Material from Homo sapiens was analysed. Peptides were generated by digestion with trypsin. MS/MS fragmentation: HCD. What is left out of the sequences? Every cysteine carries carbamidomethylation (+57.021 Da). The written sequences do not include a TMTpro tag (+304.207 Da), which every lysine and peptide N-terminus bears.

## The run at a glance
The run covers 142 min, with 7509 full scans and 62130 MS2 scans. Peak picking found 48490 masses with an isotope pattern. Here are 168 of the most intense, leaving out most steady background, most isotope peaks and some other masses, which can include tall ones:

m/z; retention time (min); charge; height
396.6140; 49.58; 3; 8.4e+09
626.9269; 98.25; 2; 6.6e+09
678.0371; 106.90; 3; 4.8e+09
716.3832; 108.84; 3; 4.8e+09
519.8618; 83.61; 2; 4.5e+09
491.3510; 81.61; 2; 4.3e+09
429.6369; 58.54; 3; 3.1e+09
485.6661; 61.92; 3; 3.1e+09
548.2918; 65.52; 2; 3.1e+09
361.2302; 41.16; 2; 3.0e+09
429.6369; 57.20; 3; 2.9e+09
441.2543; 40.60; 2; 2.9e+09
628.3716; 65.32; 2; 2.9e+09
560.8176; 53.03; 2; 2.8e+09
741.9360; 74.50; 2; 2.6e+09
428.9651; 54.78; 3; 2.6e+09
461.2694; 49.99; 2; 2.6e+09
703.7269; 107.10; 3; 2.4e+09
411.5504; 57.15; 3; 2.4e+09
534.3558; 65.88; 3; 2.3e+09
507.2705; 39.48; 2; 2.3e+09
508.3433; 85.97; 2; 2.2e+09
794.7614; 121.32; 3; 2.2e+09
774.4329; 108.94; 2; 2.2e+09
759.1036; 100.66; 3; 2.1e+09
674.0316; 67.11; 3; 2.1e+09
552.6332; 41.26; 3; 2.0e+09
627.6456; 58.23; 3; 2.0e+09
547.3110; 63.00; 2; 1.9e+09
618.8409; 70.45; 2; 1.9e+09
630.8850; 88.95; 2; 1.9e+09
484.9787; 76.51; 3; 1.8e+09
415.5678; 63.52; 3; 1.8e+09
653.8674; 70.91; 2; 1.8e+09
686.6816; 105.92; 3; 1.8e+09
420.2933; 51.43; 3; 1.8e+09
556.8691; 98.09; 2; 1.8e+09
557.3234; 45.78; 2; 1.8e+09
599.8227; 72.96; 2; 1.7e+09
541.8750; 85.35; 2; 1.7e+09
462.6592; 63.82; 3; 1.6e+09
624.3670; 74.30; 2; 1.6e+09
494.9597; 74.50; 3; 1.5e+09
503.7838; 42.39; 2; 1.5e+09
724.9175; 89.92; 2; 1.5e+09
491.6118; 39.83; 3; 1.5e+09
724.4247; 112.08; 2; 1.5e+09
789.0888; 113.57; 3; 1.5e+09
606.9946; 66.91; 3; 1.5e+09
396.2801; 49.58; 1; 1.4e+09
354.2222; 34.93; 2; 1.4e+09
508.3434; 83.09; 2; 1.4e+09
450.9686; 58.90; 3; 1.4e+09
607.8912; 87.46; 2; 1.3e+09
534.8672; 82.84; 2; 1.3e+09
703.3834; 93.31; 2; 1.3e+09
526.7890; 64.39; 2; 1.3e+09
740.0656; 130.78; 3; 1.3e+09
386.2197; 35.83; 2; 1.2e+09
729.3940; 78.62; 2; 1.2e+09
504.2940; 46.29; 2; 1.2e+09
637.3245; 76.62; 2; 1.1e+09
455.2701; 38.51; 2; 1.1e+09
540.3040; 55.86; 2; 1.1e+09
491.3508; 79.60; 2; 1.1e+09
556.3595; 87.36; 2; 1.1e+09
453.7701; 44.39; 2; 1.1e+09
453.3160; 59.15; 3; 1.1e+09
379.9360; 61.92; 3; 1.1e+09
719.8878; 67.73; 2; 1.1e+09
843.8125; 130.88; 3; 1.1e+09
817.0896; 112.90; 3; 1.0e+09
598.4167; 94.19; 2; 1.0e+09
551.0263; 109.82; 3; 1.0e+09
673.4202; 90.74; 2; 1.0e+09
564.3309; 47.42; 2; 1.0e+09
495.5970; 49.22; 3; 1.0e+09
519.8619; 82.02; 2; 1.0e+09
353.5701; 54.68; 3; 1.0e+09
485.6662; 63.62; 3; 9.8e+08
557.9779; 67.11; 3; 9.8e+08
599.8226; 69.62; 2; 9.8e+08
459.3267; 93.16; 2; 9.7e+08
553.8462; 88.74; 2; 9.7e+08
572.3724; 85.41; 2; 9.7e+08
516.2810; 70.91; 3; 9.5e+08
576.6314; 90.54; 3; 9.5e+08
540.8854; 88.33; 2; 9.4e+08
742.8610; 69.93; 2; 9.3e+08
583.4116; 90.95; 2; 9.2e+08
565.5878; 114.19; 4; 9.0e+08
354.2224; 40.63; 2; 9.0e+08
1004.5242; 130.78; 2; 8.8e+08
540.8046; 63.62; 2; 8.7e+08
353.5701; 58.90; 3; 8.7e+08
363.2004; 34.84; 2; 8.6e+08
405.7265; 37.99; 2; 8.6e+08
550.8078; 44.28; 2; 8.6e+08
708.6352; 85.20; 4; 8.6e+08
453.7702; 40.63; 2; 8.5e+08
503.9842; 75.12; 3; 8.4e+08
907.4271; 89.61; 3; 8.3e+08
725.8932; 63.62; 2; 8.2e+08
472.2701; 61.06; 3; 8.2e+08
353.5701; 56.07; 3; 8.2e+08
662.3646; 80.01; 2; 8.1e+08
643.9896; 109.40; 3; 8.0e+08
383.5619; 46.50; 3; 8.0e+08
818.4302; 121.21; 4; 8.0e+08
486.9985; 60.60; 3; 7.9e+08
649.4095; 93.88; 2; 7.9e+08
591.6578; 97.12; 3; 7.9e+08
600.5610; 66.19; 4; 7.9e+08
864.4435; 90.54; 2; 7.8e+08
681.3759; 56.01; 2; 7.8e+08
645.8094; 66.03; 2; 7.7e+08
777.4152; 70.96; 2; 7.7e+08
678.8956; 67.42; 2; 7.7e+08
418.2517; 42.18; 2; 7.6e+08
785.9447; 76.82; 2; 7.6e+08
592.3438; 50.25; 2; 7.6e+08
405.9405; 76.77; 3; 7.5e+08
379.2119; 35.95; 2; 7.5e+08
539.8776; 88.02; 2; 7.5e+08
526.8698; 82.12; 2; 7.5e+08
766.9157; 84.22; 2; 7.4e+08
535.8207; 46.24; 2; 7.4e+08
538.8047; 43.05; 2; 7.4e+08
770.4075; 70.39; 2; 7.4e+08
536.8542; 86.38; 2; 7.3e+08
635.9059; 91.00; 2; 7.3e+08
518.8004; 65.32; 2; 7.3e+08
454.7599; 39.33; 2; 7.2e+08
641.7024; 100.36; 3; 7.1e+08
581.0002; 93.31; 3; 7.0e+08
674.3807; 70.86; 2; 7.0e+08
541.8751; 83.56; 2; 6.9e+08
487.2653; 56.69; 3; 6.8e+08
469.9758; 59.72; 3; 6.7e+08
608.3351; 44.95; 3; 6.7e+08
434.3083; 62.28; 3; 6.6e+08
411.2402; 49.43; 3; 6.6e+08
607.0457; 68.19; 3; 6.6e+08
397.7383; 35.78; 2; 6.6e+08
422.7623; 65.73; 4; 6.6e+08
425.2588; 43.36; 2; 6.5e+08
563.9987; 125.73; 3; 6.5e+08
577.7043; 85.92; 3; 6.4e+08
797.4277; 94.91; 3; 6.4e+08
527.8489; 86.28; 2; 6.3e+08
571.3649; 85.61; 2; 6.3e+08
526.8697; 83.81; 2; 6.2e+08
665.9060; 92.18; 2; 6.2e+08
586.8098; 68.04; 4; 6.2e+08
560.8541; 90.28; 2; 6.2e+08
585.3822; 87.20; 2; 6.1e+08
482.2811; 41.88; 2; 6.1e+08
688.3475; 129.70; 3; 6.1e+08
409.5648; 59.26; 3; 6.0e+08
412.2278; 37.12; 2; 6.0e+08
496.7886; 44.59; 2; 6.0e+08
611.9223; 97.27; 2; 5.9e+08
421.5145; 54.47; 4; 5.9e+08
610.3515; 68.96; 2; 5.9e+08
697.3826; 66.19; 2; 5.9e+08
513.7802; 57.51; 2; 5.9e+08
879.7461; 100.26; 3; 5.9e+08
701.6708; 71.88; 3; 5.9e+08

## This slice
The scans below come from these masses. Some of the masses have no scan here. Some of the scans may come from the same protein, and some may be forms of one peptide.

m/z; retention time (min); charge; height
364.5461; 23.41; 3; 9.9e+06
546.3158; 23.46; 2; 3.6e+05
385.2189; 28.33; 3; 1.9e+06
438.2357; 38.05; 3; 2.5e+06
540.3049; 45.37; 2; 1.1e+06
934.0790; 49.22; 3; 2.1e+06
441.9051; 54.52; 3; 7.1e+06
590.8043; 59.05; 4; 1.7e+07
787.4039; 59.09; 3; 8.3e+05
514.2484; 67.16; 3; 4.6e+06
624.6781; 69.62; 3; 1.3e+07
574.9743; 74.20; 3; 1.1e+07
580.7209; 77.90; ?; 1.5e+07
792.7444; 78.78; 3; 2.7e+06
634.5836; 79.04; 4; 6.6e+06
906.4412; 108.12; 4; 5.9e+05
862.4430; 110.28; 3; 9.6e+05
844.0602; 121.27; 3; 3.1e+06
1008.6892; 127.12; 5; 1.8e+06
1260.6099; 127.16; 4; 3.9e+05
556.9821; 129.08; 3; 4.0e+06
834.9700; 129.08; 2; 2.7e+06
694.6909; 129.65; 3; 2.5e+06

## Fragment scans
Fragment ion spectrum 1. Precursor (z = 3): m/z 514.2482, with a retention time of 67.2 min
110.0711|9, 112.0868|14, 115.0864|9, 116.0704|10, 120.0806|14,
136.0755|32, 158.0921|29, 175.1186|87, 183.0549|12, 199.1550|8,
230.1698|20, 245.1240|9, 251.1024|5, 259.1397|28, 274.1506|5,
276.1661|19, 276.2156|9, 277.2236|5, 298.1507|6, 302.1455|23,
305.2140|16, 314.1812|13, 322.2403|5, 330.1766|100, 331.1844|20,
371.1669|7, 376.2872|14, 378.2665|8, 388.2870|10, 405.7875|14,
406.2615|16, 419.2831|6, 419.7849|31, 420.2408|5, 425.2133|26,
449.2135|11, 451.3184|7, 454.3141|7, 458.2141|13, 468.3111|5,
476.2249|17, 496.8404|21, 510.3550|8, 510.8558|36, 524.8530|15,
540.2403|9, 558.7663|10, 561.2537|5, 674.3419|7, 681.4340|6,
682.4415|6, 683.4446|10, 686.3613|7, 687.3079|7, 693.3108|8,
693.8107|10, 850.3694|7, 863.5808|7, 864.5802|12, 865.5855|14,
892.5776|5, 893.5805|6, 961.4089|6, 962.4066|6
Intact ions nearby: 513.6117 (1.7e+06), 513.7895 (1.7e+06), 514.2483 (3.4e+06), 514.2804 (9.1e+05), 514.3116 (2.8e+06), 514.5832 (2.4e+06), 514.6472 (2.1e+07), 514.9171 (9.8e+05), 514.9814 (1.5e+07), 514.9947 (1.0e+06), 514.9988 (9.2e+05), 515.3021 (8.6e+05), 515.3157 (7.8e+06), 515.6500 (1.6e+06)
Possible sequences:
1) DRDYFDYSR 99%
Protein: Pre-mRNA-splicing factor CWC22 homolog (CWC22, Q9HCG8)
Peaks accounted for: 175.1186 y1; 136.0755 imm Y; 158.0921 y1-NH3; 425.2133 y3; 305.2140 tag ion; 112.0868 imm R-NH3; 120.0806 imm F; 558.7663 b6++; 245.1240 y2-NH3; 540.2403 y4; 687.3079 y5; 674.3419 b3-NH3; 850.3694 y6; 561.2537 y8++; 420.2408 b1

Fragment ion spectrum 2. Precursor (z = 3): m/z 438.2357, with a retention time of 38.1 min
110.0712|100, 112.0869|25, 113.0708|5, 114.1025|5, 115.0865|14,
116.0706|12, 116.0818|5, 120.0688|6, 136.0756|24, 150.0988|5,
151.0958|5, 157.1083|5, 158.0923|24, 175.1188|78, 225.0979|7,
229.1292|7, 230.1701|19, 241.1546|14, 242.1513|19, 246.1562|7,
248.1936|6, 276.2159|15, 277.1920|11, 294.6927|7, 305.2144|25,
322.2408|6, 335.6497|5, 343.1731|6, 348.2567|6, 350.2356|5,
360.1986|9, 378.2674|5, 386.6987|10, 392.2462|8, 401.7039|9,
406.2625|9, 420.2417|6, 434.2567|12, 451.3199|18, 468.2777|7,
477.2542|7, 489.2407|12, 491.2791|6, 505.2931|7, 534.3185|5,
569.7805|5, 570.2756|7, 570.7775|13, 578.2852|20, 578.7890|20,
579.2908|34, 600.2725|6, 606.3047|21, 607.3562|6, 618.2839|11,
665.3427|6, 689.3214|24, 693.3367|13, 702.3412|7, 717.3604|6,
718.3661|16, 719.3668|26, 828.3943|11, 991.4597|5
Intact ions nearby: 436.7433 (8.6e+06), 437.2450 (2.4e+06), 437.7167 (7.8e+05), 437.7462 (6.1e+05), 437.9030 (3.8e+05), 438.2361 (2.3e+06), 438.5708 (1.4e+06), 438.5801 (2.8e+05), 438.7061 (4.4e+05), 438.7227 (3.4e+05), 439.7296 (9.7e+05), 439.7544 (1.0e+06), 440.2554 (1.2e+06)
Possible sequences:
1) YRAEENAR 99%
Protein: Isoform 5 of Rab GTPase-activating protein 1-like (RABGAP1L, Q5R372-5) (or a close relative)
Peaks accounted for: 175.1188 y1; 112.0869 imm R-NH3; 305.2144 tag ion; 158.0923 y1-NH3; 136.0756 imm Y; 689.3214 y6; 489.2407 y4; 828.3943 y7-NH3; 618.2839 y5; 360.1986 y3; 477.2542 b5++; 246.1562 y2; 468.2777 b1; 229.1292 y2-NH3; 343.1731 y3-NH3; 607.3562 b2-NH3; 600.2725 y5-H2O; 157.1083 y1-H2O

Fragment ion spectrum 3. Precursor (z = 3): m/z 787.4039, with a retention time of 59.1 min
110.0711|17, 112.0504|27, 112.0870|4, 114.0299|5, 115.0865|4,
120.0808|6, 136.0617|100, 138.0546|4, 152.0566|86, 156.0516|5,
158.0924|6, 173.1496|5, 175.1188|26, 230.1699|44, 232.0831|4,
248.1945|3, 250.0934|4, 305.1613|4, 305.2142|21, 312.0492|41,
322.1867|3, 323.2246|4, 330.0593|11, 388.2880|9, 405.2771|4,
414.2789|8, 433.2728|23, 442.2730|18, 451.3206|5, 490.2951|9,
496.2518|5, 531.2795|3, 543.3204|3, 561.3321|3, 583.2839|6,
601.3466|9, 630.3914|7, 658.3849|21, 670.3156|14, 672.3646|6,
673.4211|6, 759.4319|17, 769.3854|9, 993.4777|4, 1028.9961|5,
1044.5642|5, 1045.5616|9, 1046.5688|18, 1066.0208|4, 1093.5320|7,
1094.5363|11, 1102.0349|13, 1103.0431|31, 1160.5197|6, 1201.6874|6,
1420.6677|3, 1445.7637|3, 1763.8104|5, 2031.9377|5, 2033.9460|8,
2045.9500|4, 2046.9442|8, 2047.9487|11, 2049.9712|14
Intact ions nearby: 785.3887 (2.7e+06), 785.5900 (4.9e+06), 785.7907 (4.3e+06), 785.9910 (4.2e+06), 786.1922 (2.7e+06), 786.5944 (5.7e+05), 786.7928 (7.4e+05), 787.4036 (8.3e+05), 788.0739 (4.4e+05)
Possible sequences:
1) HTENEEDKVSSSSFR 99%
Protein: Bifunctional coenzyme A synthase (COASY, Q13057)
Peaks accounted for: 175.1188 y1; 305.2142 tag ion; 442.2730 b1; 110.0711 imm H; 670.3156 y6; 769.3854 y7; 601.3466 y8++; 414.2789 a1; 158.0924 y1-NH3; 672.3646 b3; 120.0808 imm F; 1201.6874 y8; 583.2839 y5; 496.2518 y4; 305.1613 y2-NH3; 112.0870 imm R-NH3; 322.1867 y2; 543.3204 b2; 1445.7637 y10

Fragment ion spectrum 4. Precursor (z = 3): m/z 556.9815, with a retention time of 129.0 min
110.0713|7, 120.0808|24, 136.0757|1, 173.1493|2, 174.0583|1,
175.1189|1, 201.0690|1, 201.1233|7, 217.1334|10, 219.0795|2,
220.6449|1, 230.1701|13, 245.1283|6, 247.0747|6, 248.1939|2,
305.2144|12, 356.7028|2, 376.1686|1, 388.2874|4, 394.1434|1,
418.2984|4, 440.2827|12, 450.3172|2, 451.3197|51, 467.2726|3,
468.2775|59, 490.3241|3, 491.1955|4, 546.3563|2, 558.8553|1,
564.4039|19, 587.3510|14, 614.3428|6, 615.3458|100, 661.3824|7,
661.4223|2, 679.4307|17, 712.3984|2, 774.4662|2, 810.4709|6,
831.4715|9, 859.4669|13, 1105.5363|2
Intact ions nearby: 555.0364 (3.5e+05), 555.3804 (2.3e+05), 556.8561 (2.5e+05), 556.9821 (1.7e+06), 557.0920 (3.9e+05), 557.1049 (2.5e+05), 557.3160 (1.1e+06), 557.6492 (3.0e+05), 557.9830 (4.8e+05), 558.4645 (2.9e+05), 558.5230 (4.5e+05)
Possible sequences:
1) YFPFMDLK 99%
Protein: Nuclear pore membrane glycoprotein 210 (NUP210, Q8TEM1)
Peaks accounted for: 615.3458 b2; 468.2775 b1; 451.3197 y1; 120.0808 imm F; 564.4039 y2; 679.4307 y3; 587.3510 a2; 859.4669 b4; 305.2144 tag ion; 440.2827 a1; 217.1334 int(FP-CO); 831.4715 a4; 245.1283 int(FP); 810.4709 y4; 247.0747 int(MD); 491.1955 int(PFMD); 712.3984 b3; 219.0795 int(MD-CO); 1105.5363 b6; 661.4223 y3-H2O; 394.1434 int(FMD); 136.0757 imm Y; 376.1686 int(PFM)

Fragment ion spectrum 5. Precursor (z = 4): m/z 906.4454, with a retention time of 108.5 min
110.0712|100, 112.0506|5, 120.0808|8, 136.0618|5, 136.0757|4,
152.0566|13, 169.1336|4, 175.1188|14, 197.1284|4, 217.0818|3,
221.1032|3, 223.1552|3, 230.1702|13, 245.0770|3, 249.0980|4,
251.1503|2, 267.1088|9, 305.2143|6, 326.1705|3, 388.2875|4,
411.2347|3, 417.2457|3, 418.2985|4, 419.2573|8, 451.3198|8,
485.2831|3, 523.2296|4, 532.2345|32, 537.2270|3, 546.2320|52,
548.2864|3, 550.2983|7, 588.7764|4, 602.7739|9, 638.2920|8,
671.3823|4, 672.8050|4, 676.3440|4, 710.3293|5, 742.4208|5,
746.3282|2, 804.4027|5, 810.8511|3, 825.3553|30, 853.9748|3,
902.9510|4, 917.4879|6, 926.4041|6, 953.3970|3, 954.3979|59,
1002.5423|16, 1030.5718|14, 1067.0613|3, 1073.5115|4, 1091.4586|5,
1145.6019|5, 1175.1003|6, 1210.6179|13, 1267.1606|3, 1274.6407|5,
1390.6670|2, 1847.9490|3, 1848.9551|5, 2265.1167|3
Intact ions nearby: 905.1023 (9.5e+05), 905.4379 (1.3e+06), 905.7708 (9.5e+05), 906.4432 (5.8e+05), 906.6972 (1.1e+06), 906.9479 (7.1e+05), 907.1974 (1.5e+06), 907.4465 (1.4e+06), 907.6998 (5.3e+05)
Possible sequences: not identified

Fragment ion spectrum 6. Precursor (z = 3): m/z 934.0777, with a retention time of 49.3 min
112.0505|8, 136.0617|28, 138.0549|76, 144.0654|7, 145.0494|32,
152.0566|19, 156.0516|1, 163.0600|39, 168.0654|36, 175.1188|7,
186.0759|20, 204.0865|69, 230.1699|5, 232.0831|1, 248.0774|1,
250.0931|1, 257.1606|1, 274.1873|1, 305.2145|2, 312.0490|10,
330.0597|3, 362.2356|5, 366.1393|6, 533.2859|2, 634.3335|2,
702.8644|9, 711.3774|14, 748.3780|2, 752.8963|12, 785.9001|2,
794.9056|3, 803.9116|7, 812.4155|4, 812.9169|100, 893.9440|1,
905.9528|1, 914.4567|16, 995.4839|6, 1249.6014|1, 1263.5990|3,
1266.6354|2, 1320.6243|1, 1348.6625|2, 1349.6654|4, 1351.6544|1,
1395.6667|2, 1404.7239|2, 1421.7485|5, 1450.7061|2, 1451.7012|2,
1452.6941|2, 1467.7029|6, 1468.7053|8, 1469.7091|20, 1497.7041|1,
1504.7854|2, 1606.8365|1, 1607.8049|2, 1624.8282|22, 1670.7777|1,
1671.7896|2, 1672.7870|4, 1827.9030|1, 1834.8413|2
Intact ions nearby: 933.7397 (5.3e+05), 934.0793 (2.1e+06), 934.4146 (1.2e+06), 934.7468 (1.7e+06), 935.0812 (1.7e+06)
Possible sequences:
1) GPTNNTCVVR + an N-glycan of composition HexNAc2Hex6 (+1378.476 Da) (site open) 90%
Protein: Nuclear pore membrane glycoprotein 210 (NUP210, Q8TEM1)
Peaks accounted for: 812.9169 Y1++; 138.0549 HexNAc fragment; 204.0865 HexNAc; 168.0654 HexNAc-2H2O; 1624.8282 Y1; 186.0759 HexNAc-H2O; 914.4567 Y2++; 711.3774 Y0++; 175.1188 y1; 144.0654 HexNAc fragment; 995.4839 Y3++; 366.1393 HexHexNAc; 1421.7485 Y0; 362.2356 b1; 533.2859 y4; 305.2145 tag ion; 748.3780 y6; 634.3335 y5; 274.1873 y2; 257.1606 y2-NH3; 1827.9030 Y2

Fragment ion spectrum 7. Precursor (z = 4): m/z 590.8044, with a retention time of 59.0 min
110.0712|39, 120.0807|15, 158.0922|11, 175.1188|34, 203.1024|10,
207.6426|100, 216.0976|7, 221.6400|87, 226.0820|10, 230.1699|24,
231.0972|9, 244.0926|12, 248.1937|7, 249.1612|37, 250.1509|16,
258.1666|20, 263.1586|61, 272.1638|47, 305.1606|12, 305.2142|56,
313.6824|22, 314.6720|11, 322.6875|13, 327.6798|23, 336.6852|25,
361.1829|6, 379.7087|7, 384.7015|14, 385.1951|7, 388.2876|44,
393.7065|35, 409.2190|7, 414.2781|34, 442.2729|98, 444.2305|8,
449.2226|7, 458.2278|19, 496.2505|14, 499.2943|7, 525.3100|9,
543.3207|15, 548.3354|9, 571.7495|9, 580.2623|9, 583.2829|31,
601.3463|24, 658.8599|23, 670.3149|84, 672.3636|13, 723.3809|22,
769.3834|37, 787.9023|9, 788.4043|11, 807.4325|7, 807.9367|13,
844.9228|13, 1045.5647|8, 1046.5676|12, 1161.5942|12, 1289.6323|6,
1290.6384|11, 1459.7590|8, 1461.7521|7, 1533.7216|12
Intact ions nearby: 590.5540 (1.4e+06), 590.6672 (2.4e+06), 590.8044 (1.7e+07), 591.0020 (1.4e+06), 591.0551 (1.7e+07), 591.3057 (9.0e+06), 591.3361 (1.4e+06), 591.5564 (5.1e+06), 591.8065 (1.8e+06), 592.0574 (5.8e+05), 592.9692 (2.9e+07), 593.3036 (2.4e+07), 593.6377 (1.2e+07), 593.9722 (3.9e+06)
Same neutral mass as scan 3, at another charge and at about the same time. Recurring here: scan 3's b2, b3, y1, y4, y5, y6, y7 and y8++.
Possible sequences:
1) HTENEEDKVSSSSFR 99%
Protein: Bifunctional coenzyme A synthase (COASY, Q13057)
Peaks accounted for: 442.2729 b1; 221.6400 b1++; 670.3149 y6; 263.1586 b2-H2O++; 305.2142 tag ion; 272.1638 b2++; 110.0712 imm H; 769.3834 y7; 393.7065 b4++; 175.1188 y1; 414.2781 a1; 583.2829 y5; 336.6852 b3++; 601.3463 y8++; 658.8599 y9++; 327.6798 b3-H2O++; 723.3809 y10++; 458.2278 b5++; 543.3207 b2; 120.0807 imm F; 384.7015 b4-H2O++; 496.2505 y4; 844.9228 y12++; 672.3636 b3; 244.0926 int(EN); 305.1606 y2-NH3; 158.0922 y1-NH3; 788.4043 y11++ 13C; 203.1024 int(TE-CO); 226.0820 int(EN-H2O); 231.0972 int(TE); 548.3354 int(DK); 787.9023 y11++; 571.7495 b7-NH3++; 580.2623 b7++; 525.3100 b2-H2O; 409.2190 y3; 449.2226 b5-H2O++; 385.1951 y7++; 216.0976 int(EN-CO)

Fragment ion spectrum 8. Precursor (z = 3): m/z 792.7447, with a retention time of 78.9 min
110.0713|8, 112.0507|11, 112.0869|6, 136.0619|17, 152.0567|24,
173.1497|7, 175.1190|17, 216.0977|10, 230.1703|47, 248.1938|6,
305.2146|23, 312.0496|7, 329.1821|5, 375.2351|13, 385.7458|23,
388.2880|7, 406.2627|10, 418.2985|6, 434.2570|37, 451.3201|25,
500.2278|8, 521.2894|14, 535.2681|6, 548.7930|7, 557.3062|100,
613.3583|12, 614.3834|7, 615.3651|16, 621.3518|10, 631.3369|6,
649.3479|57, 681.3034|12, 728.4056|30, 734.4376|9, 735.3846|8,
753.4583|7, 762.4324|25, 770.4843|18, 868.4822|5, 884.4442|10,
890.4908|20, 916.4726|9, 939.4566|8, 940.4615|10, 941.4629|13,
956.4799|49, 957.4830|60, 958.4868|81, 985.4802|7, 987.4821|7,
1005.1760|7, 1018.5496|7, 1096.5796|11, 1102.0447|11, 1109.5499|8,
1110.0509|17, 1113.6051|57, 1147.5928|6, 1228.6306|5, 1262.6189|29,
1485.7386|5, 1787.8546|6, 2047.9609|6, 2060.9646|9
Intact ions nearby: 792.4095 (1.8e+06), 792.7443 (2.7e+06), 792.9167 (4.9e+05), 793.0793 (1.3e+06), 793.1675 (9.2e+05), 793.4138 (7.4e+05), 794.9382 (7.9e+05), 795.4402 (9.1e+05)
Possible sequences:
1) ESQLQQEDPMDRYK selected as M+1 99%
Protein: Isoform 5 of Rab GTPase-activating protein 1-like (RABGAP1L, Q5R372-5) (or a close relative)
Peaks accounted for: 557.3062 y6++; 1113.6051 y6; 649.3479 b3; 434.2570 b1; 1262.6189 b8; 762.4324 b4; 451.3201 y1; 385.7458 y3++; 305.2146 tag ion; 890.4908 b5; 770.4843 y3; 521.2894 b2; 1096.5796 y6-NH3; 406.2627 a1; 216.0977 int(SQ); 621.3518 a3; 734.4376 a4; 500.2278 int(PMDR); 614.3834 y2; 753.4583 y3-NH3; 548.7930 y6-NH3++; 1018.5496 b6; 112.0869 imm R-NH3; 631.3369 b3-H2O; 1147.5928 b7; 868.4822 y4-NH3; 329.1821 int(SQL); 1485.7386 y9; 1228.6306 y7

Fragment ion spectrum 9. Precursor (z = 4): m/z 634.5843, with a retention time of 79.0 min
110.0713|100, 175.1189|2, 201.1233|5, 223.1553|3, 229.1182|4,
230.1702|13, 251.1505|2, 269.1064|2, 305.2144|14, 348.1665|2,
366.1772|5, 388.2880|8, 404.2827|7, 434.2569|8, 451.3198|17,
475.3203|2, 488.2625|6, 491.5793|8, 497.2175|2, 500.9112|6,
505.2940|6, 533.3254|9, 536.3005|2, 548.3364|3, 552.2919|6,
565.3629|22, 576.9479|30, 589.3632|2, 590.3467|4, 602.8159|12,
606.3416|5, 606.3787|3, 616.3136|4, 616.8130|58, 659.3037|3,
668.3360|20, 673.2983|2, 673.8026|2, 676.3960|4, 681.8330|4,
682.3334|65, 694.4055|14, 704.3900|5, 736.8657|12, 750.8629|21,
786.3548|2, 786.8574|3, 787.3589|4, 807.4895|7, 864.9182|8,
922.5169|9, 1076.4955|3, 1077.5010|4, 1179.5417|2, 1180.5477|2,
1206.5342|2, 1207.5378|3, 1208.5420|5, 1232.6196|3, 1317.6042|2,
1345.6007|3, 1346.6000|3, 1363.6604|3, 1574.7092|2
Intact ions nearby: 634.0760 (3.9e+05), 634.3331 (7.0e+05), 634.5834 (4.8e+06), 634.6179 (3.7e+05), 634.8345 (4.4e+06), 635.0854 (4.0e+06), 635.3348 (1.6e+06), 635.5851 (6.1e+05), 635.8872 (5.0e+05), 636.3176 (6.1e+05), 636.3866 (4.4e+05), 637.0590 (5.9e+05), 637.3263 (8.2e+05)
Possible sequences:
1) VANDRDQEMHIDLENK 99%
Protein: Pre-mRNA-splicing factor CWC22 homolog (CWC22, Q9HCG8)
Peaks accounted for: 110.0713 imm H; 682.3334 b9++; 616.8130 b8++; 576.9479 b12+++; 565.3629 y2; 750.8629 b10++; 451.3198 y1; 305.2144 tag ion; 694.4055 y3; 922.5169 y5; 864.9182 b12++; 807.4895 y4; 404.2827 b1; 552.2919 b7++; 500.9112 b10+++; 488.2625 b6++; 201.1233 int(ID-CO); 704.3900 b4; 366.1772 int(HID); 676.3960 y3-H2O; 229.1182 int(ID); 1232.6196 b8; 1363.6604 b9; 223.1553 int(HI-CO); 548.3364 y2-NH3; 269.1064 int(MH); 475.3203 b2; 497.2175 int(MHID); 589.3632 b3; 251.1505 int(HI)

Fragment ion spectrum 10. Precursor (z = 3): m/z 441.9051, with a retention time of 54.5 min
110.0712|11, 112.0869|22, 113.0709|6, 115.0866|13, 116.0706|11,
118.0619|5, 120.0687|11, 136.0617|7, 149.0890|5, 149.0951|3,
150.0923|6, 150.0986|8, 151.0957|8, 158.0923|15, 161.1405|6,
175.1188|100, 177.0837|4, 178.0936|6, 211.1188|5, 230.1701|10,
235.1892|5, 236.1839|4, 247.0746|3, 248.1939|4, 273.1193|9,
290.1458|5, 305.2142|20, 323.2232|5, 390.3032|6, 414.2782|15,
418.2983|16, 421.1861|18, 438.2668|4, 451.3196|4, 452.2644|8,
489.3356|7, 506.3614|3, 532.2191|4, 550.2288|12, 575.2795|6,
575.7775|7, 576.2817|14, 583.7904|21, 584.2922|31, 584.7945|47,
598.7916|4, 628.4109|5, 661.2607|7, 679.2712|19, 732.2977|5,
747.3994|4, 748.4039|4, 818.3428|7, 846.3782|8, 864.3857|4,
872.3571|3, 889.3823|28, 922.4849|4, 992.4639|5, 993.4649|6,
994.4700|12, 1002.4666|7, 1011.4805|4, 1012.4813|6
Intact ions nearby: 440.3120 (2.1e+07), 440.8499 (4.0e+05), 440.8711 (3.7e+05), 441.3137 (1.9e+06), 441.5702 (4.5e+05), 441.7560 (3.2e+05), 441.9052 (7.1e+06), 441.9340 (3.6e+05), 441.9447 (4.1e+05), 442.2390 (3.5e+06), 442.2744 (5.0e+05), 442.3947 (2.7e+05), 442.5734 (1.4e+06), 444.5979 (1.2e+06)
Possible sequences:
1) LAREEMDR 99%
Protein: Bifunctional coenzyme A synthase (COASY, Q13057)
Peaks accounted for: 175.1188 y1; 889.3823 y7-NH3; 112.0869 imm R-NH3; 305.2142 tag ion; 679.2712 y5; 421.1861 y3; 418.2983 b1; 158.0923 y1-NH3; 550.2288 y4; 273.1193 y2-NH3; 452.2644 b5++; 489.3356 b2; 661.2607 y5-H2O; 818.3428 y6-NH3; 390.3032 a1; 323.2232 b3++; 628.4109 b3-NH3; 290.1458 y2; 532.2191 y4-H2O

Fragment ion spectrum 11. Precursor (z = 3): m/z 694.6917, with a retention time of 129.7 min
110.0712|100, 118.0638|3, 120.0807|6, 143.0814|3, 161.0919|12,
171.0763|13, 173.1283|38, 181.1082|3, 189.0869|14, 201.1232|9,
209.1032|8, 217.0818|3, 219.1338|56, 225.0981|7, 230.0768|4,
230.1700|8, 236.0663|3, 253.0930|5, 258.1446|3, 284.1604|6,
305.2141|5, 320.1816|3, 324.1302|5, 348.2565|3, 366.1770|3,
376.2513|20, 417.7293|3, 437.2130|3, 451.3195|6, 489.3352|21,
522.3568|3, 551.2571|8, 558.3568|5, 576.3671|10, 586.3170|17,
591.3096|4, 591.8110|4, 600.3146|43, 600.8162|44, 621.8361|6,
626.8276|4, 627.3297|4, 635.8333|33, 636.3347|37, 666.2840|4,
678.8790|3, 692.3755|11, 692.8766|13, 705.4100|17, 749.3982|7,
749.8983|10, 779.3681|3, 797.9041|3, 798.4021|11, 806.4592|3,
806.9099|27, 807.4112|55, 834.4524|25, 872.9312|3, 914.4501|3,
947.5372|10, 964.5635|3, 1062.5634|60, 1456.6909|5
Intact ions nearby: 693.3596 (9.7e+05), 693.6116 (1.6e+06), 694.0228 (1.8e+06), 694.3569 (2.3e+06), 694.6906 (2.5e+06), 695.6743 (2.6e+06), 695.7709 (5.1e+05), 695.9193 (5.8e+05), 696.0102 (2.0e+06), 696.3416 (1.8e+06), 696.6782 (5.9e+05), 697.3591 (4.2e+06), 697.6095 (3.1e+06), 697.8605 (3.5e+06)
Possible sequences: none found
Several fragments fit a peptide of similar m/z: AISEELDHALNDM[+15.9949]TSI, 3+, precursor 693.68. Ions: 219.1338 y2; 320.1816 y3; 489.3352 b2; 576.3671 b3; 705.4100 b4; 834.4524 b5; 947.5372 b6; 1062.5634 b7

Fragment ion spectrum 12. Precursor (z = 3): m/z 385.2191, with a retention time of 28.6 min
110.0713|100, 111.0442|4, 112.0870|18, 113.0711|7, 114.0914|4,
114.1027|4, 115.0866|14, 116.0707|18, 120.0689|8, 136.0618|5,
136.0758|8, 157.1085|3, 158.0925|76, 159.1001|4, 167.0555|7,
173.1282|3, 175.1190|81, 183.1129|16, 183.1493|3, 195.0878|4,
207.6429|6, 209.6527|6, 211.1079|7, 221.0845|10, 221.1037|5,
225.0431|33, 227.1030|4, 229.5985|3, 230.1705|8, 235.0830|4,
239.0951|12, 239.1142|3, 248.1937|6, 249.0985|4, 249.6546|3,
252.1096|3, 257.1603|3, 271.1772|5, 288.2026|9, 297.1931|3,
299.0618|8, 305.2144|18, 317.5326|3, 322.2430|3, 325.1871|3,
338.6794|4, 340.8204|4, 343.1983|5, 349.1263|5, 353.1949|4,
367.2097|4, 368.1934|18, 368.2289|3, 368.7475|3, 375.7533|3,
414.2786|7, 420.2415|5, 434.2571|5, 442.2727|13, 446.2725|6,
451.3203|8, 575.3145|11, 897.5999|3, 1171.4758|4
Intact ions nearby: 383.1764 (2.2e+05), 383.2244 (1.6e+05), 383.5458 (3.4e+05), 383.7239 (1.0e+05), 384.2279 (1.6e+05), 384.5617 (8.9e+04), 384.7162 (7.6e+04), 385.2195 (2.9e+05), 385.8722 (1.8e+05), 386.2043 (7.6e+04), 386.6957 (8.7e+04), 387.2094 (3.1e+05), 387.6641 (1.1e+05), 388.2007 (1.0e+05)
Possible sequences:
1) HHEASIR 95%
Protein: Nuclear pore membrane glycoprotein 210 (NUP210, Q8TEM1)
Peaks accounted for: 110.0713 imm H; 175.1190 y1; 158.0925 y1-NH3; 112.0870 imm R-NH3; 305.2144 tag ion; 442.2727 b1; 575.3145 y5; 288.2026 y2; 414.2786 a1; 446.2725 y4; 271.1772 y2-NH3; 157.1085 y1-H2O

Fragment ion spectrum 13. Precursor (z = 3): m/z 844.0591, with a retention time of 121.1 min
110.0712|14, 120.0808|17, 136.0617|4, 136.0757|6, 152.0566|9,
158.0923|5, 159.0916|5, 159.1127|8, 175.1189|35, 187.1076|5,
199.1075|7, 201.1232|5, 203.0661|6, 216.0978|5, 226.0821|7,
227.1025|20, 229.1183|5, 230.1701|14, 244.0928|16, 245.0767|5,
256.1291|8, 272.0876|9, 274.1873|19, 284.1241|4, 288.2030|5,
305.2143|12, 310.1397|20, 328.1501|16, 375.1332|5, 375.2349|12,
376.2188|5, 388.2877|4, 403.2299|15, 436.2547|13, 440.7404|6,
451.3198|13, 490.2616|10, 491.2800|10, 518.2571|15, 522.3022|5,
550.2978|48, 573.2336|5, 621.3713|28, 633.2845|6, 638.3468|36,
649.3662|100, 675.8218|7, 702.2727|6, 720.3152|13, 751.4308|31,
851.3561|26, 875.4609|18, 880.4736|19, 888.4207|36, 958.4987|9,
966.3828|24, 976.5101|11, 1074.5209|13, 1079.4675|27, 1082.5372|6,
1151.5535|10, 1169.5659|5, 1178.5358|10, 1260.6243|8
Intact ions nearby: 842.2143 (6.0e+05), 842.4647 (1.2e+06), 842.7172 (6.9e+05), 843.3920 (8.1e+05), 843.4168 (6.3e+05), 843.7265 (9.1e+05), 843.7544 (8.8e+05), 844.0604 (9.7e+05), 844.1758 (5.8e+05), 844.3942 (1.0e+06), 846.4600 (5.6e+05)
Possible sequences: none found

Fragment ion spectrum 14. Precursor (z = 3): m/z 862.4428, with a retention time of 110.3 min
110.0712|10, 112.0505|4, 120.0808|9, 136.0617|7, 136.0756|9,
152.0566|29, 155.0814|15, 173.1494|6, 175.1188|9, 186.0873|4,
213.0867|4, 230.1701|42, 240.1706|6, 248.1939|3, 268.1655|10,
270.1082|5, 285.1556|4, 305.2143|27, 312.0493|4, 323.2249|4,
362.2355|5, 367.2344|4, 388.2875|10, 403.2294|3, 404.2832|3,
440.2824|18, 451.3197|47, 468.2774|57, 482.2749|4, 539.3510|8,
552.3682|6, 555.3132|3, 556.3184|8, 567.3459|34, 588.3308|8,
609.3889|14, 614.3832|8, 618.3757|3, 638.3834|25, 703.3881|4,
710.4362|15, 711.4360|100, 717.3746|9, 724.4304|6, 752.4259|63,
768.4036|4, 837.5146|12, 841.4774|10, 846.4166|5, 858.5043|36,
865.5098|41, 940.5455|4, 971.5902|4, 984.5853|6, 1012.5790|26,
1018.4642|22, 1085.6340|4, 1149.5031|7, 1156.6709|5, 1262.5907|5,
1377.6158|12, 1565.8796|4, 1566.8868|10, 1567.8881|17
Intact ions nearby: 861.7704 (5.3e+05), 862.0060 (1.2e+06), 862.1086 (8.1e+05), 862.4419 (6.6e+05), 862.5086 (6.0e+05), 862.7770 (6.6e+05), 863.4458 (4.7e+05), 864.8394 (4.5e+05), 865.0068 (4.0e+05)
Possible sequences:
1) GPEEEGDMLDPGLVMTGTK selected as M+1 99%
Protein: Disintegrin and metalloproteinase domain-containing protein 19 (ADAM19, Q9H013)
Peaks accounted for: 711.4360 y4 13C; 451.3197 y1; 305.2143 tag ion; 1018.4642 b7; 710.4362 y4; 609.3889 y3; 1377.6158 b10; 841.4774 y5; 717.3746 b4; 588.3308 b3; 1149.5031 b8; 552.3682 y2; 362.2355 b1; 846.4166 b5; 1262.5907 b9; 940.5455 y6

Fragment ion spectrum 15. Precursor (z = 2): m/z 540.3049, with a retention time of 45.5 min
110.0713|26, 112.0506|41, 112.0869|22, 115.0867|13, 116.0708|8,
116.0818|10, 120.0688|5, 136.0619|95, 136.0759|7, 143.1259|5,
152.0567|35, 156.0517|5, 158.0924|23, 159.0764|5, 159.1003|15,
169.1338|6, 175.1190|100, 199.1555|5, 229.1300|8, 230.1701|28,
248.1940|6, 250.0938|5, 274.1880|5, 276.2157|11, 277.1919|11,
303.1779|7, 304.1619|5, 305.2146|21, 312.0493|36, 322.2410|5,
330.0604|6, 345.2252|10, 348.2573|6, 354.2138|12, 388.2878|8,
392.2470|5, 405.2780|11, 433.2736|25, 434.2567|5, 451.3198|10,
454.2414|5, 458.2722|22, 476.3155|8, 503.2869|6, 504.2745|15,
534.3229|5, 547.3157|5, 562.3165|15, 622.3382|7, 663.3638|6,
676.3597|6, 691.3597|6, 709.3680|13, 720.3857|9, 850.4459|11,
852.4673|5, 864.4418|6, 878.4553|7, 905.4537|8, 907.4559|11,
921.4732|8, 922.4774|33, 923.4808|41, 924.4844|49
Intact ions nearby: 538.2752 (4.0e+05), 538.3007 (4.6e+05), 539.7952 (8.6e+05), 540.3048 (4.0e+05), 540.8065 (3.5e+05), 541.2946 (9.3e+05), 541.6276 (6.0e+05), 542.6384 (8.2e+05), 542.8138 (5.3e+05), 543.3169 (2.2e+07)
Possible sequences:
1) TSESPVR 55%
Protein: Disintegrin and metalloproteinase domain-containing protein 19 (ADAM19, Q9H013), if the peptide is right
Peaks accounted for: 175.1190 y1; 158.0924 y1-NH3; 112.0869 imm R-NH3; 458.2722 y4; 305.2146 tag ion; 709.3680 b4; 354.2138 y3-NH3; 622.3382 b3; 691.3597 b4-H2O; 274.1880 y2

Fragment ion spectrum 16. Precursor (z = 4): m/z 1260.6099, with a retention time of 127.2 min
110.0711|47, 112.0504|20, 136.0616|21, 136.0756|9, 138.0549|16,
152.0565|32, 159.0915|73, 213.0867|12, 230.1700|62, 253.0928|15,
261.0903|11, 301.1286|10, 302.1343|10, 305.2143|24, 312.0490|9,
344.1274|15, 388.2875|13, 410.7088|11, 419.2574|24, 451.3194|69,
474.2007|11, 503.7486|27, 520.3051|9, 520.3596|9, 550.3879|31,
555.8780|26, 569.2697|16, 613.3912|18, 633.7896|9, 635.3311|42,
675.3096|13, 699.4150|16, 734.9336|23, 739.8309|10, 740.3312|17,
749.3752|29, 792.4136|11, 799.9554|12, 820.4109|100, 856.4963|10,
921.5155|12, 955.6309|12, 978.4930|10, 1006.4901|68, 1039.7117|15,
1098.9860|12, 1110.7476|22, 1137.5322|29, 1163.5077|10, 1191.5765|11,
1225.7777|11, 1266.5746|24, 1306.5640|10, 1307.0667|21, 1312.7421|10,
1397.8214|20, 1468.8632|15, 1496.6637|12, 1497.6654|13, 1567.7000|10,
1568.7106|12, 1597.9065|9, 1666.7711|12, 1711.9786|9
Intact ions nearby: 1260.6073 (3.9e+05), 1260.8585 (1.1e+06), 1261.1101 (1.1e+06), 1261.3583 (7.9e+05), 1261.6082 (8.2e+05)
Possible sequences:
1) NTDNAWMETEAVNYHDETGEIMDNLMLEAGDDAGKVK 99%
Protein: ADP-ribose pyrophosphatase, mitochondrial (NUDT9, Q9BW91)
Peaks accounted for: 820.4109 b5; 159.0915 imm W; 451.3194 y1; 1006.4901 b6; 110.0711 imm H; 635.3311 b3; 550.3879 y2; 1137.5322 b7; 749.3752 b4; 555.8780 y5++; 1266.5746 b8; 419.2574 b1; 305.2143 tag ion; 734.9336 y9++; 1110.7476 y5; 1307.0667 b20++ 13C; 1397.8214 y8; 613.3912 y6++; 699.4150 y8++; 1039.7117 y4; 1468.8632 y9; 253.0928 int(HD); 1497.6654 b10 13C; 1568.7106 b11 13C; 921.5155 y12++; 1666.7711 b12; 1496.6637 b10; 792.4136 a5; 1225.7777 y6; 261.0903 int(ME); 474.2007 int(IMDN); 1567.7000 b11; 302.1343 int(TEA); 1306.5640 b20++; 978.4930 a6; 301.1286 int(YH); 136.0756 imm Y; 520.3051 b2; 1597.9065 y10; 520.3596 y4++

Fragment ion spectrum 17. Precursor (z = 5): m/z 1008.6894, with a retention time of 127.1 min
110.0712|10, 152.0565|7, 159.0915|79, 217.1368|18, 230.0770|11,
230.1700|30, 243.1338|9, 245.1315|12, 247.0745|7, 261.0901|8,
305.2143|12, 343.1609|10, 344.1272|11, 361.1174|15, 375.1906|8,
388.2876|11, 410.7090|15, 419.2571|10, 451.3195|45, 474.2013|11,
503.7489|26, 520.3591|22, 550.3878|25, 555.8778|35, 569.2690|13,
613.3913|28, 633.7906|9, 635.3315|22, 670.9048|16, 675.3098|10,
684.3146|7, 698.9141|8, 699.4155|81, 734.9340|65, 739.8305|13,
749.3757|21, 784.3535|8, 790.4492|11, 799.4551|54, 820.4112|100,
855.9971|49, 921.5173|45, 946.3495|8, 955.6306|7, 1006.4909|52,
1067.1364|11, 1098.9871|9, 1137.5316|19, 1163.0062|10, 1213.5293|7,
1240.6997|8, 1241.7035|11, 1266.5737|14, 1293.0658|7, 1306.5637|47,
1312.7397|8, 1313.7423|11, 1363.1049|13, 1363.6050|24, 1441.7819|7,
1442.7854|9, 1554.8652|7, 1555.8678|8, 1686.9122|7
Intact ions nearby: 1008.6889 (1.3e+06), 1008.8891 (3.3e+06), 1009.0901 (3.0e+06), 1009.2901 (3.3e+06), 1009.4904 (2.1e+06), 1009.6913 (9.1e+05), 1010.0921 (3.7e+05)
The same neutral mass as scan 16, in a different charge state and at about the same time. The peaks in common include scan 16's y1, y2, y4++, y5++, y6++, y8++, y9++ and y12++.
Possible sequences:
1) NTDNAWMETEAVNYHDETGEIMDNLMLEAGDDAGKVK 99%
Protein: ADP-ribose pyrophosphatase, mitochondrial (NUDT9, Q9BW91)
Peaks accounted for: 820.4112 b5; 699.4155 y8++; 159.0915 imm W; 734.9340 y9++; 799.4551 y10++; 1006.4909 b6; 855.9971 y11++; 1306.5637 b20++; 921.5173 y12++; 451.3195 y1; 555.8778 y5++; 613.3913 y6++; 550.3878 y2; 1363.6050 b21++ 13C; 635.3315 b3; 520.3591 y4++; 749.3757 b4; 1137.5316 b7; 217.1368 int(IM-CO); 670.9048 y7++; 361.1174 int(MDN); 1266.5737 b8; 1363.1049 b21++; 245.1315 int(IM); 305.2143 tag ion; 230.0770 int(DN); 474.2013 int(IMDN); 790.4492 y10-H2O++; 343.1609 int(DNL); 1163.0062 b17++; 110.0712 imm H; 419.2571 b1; 243.1338 int(EI); 261.0901 int(ME); 247.0745 int(MD); 1213.5293 b18++

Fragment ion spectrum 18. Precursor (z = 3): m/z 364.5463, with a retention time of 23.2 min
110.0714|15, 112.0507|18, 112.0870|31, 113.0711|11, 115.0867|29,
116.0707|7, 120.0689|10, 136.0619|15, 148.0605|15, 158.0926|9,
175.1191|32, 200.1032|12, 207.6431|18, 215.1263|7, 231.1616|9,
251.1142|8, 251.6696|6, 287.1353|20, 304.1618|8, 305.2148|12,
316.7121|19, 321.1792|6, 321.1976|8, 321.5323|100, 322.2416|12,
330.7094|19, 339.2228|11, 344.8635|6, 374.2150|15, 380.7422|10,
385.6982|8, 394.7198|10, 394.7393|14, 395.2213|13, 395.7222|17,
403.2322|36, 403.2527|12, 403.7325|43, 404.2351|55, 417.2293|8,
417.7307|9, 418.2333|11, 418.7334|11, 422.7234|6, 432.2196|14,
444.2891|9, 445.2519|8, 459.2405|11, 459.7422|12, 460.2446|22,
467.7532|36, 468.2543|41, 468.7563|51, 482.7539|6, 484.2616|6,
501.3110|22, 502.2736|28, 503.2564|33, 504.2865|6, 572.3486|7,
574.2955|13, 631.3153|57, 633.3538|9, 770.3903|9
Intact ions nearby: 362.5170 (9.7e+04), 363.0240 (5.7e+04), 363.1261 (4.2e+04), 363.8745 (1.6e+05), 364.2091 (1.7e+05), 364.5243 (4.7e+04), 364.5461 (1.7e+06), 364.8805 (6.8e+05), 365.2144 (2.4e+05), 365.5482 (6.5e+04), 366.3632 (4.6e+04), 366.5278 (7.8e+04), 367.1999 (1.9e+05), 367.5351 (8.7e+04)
Possible sequences:
1) RGAAQRE 95%
Protein: 5'(3')-deoxyribonucleotidase, cytosolic type (NT5C, Q8TCD5)
Peaks accounted for: 631.3153 y6; 503.2564 y4; 112.0870 imm R-NH3; 501.3110 b2-NH3; 287.1353 y2-NH3; 330.7094 b4++; 148.0605 y1; 394.7393 b5++; 432.2196 y3; 574.2955 y5; 200.1032 int(GAA); 305.2148 tag ion; 231.1616 b1++; 304.1618 y2; 572.3486 b3-NH3

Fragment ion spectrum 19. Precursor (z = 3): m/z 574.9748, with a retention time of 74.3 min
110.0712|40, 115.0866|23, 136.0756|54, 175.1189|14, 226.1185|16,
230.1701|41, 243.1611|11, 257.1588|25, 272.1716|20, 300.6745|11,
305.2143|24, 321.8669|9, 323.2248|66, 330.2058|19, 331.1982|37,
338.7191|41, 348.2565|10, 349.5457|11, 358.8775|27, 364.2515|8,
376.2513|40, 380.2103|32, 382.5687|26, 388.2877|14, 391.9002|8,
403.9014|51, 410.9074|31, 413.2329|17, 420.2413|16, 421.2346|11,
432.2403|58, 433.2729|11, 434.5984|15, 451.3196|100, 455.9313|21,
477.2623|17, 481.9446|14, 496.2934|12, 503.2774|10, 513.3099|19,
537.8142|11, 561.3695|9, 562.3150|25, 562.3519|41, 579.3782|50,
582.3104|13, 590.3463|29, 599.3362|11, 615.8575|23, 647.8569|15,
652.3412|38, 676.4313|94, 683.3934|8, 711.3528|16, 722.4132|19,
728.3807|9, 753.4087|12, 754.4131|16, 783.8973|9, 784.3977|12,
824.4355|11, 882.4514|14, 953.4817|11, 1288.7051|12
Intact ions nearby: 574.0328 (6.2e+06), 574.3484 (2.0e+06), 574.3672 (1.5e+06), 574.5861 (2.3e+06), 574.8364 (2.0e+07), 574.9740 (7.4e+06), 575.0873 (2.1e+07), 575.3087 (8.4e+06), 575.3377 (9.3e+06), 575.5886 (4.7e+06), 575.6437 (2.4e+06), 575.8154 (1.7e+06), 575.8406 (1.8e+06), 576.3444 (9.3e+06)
Possible sequences:
1) N[+0.9840]GLYEIENGRPR 99%
Protein: ADP-ribose pyrophosphatase, mitochondrial (NUDT9, Q9BW91)
Peaks accounted for: 136.0756 imm Y; 562.3519 a3; 652.3412 y11++; 590.3463 b3; 305.2143 tag ion; 272.1716 y2; 477.2623 b2; 420.2413 b1; 711.3528 y6-NH3; 882.4514 b5; 175.1189 y1; 582.3104 y5-NH3; 753.4087 b4; 421.2346 y7++; 824.4355 y7-NH3; 599.3362 y5; 953.4817 y8-NH3; 728.3807 y6

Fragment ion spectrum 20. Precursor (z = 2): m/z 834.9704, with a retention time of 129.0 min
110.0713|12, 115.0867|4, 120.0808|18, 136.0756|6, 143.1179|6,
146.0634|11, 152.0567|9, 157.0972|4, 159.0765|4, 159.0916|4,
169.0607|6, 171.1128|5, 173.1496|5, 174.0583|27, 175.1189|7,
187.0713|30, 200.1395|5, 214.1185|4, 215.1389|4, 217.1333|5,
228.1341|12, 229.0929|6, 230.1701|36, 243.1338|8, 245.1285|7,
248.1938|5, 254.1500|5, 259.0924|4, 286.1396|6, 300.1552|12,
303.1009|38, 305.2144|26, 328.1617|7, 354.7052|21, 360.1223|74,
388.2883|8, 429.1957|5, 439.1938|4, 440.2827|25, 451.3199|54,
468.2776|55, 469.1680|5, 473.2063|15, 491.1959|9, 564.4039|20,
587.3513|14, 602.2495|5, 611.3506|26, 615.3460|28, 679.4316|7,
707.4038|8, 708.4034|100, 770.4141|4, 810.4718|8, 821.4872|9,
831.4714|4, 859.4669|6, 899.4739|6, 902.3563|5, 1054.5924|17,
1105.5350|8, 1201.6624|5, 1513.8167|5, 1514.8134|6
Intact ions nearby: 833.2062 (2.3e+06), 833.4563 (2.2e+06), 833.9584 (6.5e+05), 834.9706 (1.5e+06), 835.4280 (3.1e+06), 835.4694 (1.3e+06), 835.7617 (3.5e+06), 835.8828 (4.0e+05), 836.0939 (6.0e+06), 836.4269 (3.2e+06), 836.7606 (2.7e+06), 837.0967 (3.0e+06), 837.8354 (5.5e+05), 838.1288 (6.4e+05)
Same neutral mass as scan 4, at another charge and at about the same time. Recurring here: scan 4's b1, b2, b4, b6, y1, y2, y3 and y4.
Possible sequences:
1) YFPFMDLK 99%
Protein: Nuclear pore membrane glycoprotein 210 (NUP210, Q8TEM1)
Peaks accounted for: 468.2776 b1; 451.3199 y1; 615.3460 b2; 305.2144 tag ion; 440.2827 a1; 564.4039 y2; 120.0808 imm F; 1054.5924 y6; 587.3513 a2; 491.1959 int(PFMD); 1105.5350 b6; 810.4718 y4; 679.4316 y3; 136.0756 imm Y; 859.4669 b4; 1201.6624 y7; 831.4714 a4

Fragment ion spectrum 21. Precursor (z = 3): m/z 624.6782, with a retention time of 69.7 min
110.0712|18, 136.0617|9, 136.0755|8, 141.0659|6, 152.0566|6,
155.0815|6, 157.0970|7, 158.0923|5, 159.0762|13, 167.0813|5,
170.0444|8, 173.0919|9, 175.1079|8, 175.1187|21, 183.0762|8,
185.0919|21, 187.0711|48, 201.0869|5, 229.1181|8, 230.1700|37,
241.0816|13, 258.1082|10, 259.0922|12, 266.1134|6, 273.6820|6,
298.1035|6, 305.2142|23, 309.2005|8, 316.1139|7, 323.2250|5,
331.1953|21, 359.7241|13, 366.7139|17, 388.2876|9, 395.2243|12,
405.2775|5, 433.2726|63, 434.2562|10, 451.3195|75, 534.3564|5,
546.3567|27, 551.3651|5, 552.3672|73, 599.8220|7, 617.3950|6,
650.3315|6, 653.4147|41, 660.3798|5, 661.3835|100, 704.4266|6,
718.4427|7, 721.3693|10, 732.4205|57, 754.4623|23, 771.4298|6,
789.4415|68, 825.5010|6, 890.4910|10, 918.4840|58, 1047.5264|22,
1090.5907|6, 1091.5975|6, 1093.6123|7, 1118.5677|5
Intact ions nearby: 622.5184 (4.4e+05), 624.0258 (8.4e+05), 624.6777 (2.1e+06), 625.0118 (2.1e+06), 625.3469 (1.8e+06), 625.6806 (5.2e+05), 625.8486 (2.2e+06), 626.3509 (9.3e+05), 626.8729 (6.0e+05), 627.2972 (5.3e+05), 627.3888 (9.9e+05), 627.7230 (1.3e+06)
Possible sequences:
1) QLDAGEEATTTK 99%
Protein: Prolyl 4-hydroxylase subunit alpha-2 (P4HA2, O15460)
Peaks accounted for: 661.3835 b3; 451.3195 y1; 552.3672 y2; 789.4415 b5; 433.2726 b1; 918.4840 b6; 732.4205 b4; 187.0711 int(DA); 653.4147 y3; 546.3567 b2; 754.4623 y4; 305.2142 tag ion; 1047.5264 b7; 159.0762 int(DA-CO); 241.0816 int(EE-H2O); 259.0922 int(EE); 890.4910 a6; 258.1082 int(AGE); 173.0919 int(AT); 183.0762 int(EA-H2O); 229.1181 int(LD); 316.1139 int(GEE); 298.1035 int(GEE-H2O); 825.5010 y5; 155.0815 int(AT-H2O); 771.4298 b5-H2O; 704.4266 a4; 534.3564 y2-H2O; 201.0869 int(EA); 405.2775 a1; 1118.5677 b8

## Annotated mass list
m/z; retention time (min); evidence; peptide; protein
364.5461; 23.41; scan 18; RGAAQRE; NT5C
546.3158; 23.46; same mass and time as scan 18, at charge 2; RGAAQRE; NT5C
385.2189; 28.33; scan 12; HHEASIR; NUP210
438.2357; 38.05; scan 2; YRAEENAR; RABGAP1L (or a close relative)
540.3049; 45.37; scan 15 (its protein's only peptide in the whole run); TSESPVR (uncertain); ADAM19, if the peptide is right (rests on one peptide)
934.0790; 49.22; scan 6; GPTNNTCVVR + an N-glycan of composition HexNAc2Hex6 (+1378.476 Da) (site open); NUP210
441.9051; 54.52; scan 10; LAREEMDR; COASY
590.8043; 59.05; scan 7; HTENEEDKVSSSSFR; COASY
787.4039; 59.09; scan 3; HTENEEDKVSSSSFR; COASY
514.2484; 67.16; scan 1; DRDYFDYSR; CWC22
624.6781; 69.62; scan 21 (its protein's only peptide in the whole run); QLDAGEEATTTK; P4HA2 (rests on one peptide)
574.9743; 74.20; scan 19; N[+0.9840]GLYEIENGRPR; NUDT9
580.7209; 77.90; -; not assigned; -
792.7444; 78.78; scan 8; ESQLQQEDPMDRYK selected as M+1; RABGAP1L (or a close relative)
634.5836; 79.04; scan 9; VANDRDQEMHIDLENK; CWC22
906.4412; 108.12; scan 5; not assigned; -
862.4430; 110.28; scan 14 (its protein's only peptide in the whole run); GPEEEGDMLDPGLVMTGTK selected as M+1; ADAM19 (rests on one peptide)
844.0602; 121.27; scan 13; not assigned; -
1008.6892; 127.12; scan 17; NTDNAWMETEAVNYHDETGEIMDNLMLEAGDDAGKVK; NUDT9
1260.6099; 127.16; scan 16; NTDNAWMETEAVNYHDETGEIMDNLMLEAGDDAGKVK; NUDT9
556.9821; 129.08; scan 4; YFPFMDLK; NUP210
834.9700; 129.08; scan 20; YFPFMDLK; NUP210
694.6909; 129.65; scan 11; not assigned; -

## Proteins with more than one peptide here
- Scans 1 and 9: 2 peptides of Pre-mRNA-splicing factor CWC22 homolog (CWC22, Q9HCG8). These scans cover residues 42-50 and 800-815 of its 908 residues.
- Scans 2 and 8: 2 peptides of Isoform 5 of Rab GTPase-activating protein 1-like (RABGAP1L, Q5R372-5). These scans cover residues 90-97 and 125-138 of its 378 residues. Each could also come from a close relative.
- Scans 3, 7 and 10: 2 peptides of Bifunctional coenzyme A synthase (COASY, Q13057). These scans cover residues 323-337 and 451-458 of its 564 residues.
- Scans 4, 6, 12 and 20: 3 peptides of Nuclear pore membrane glycoprotein 210 (NUP210, Q8TEM1). These scans cover residues 1013-1020, 1226-1232 and 1438-1447 of its 1887 residues.
- Scans 16, 17 and 19: 2 peptides of ADP-ribose pyrophosphatase, mitochondrial (NUDT9, Q9BW91). These scans cover residues 137-148 and 274-310 of its 350 residues.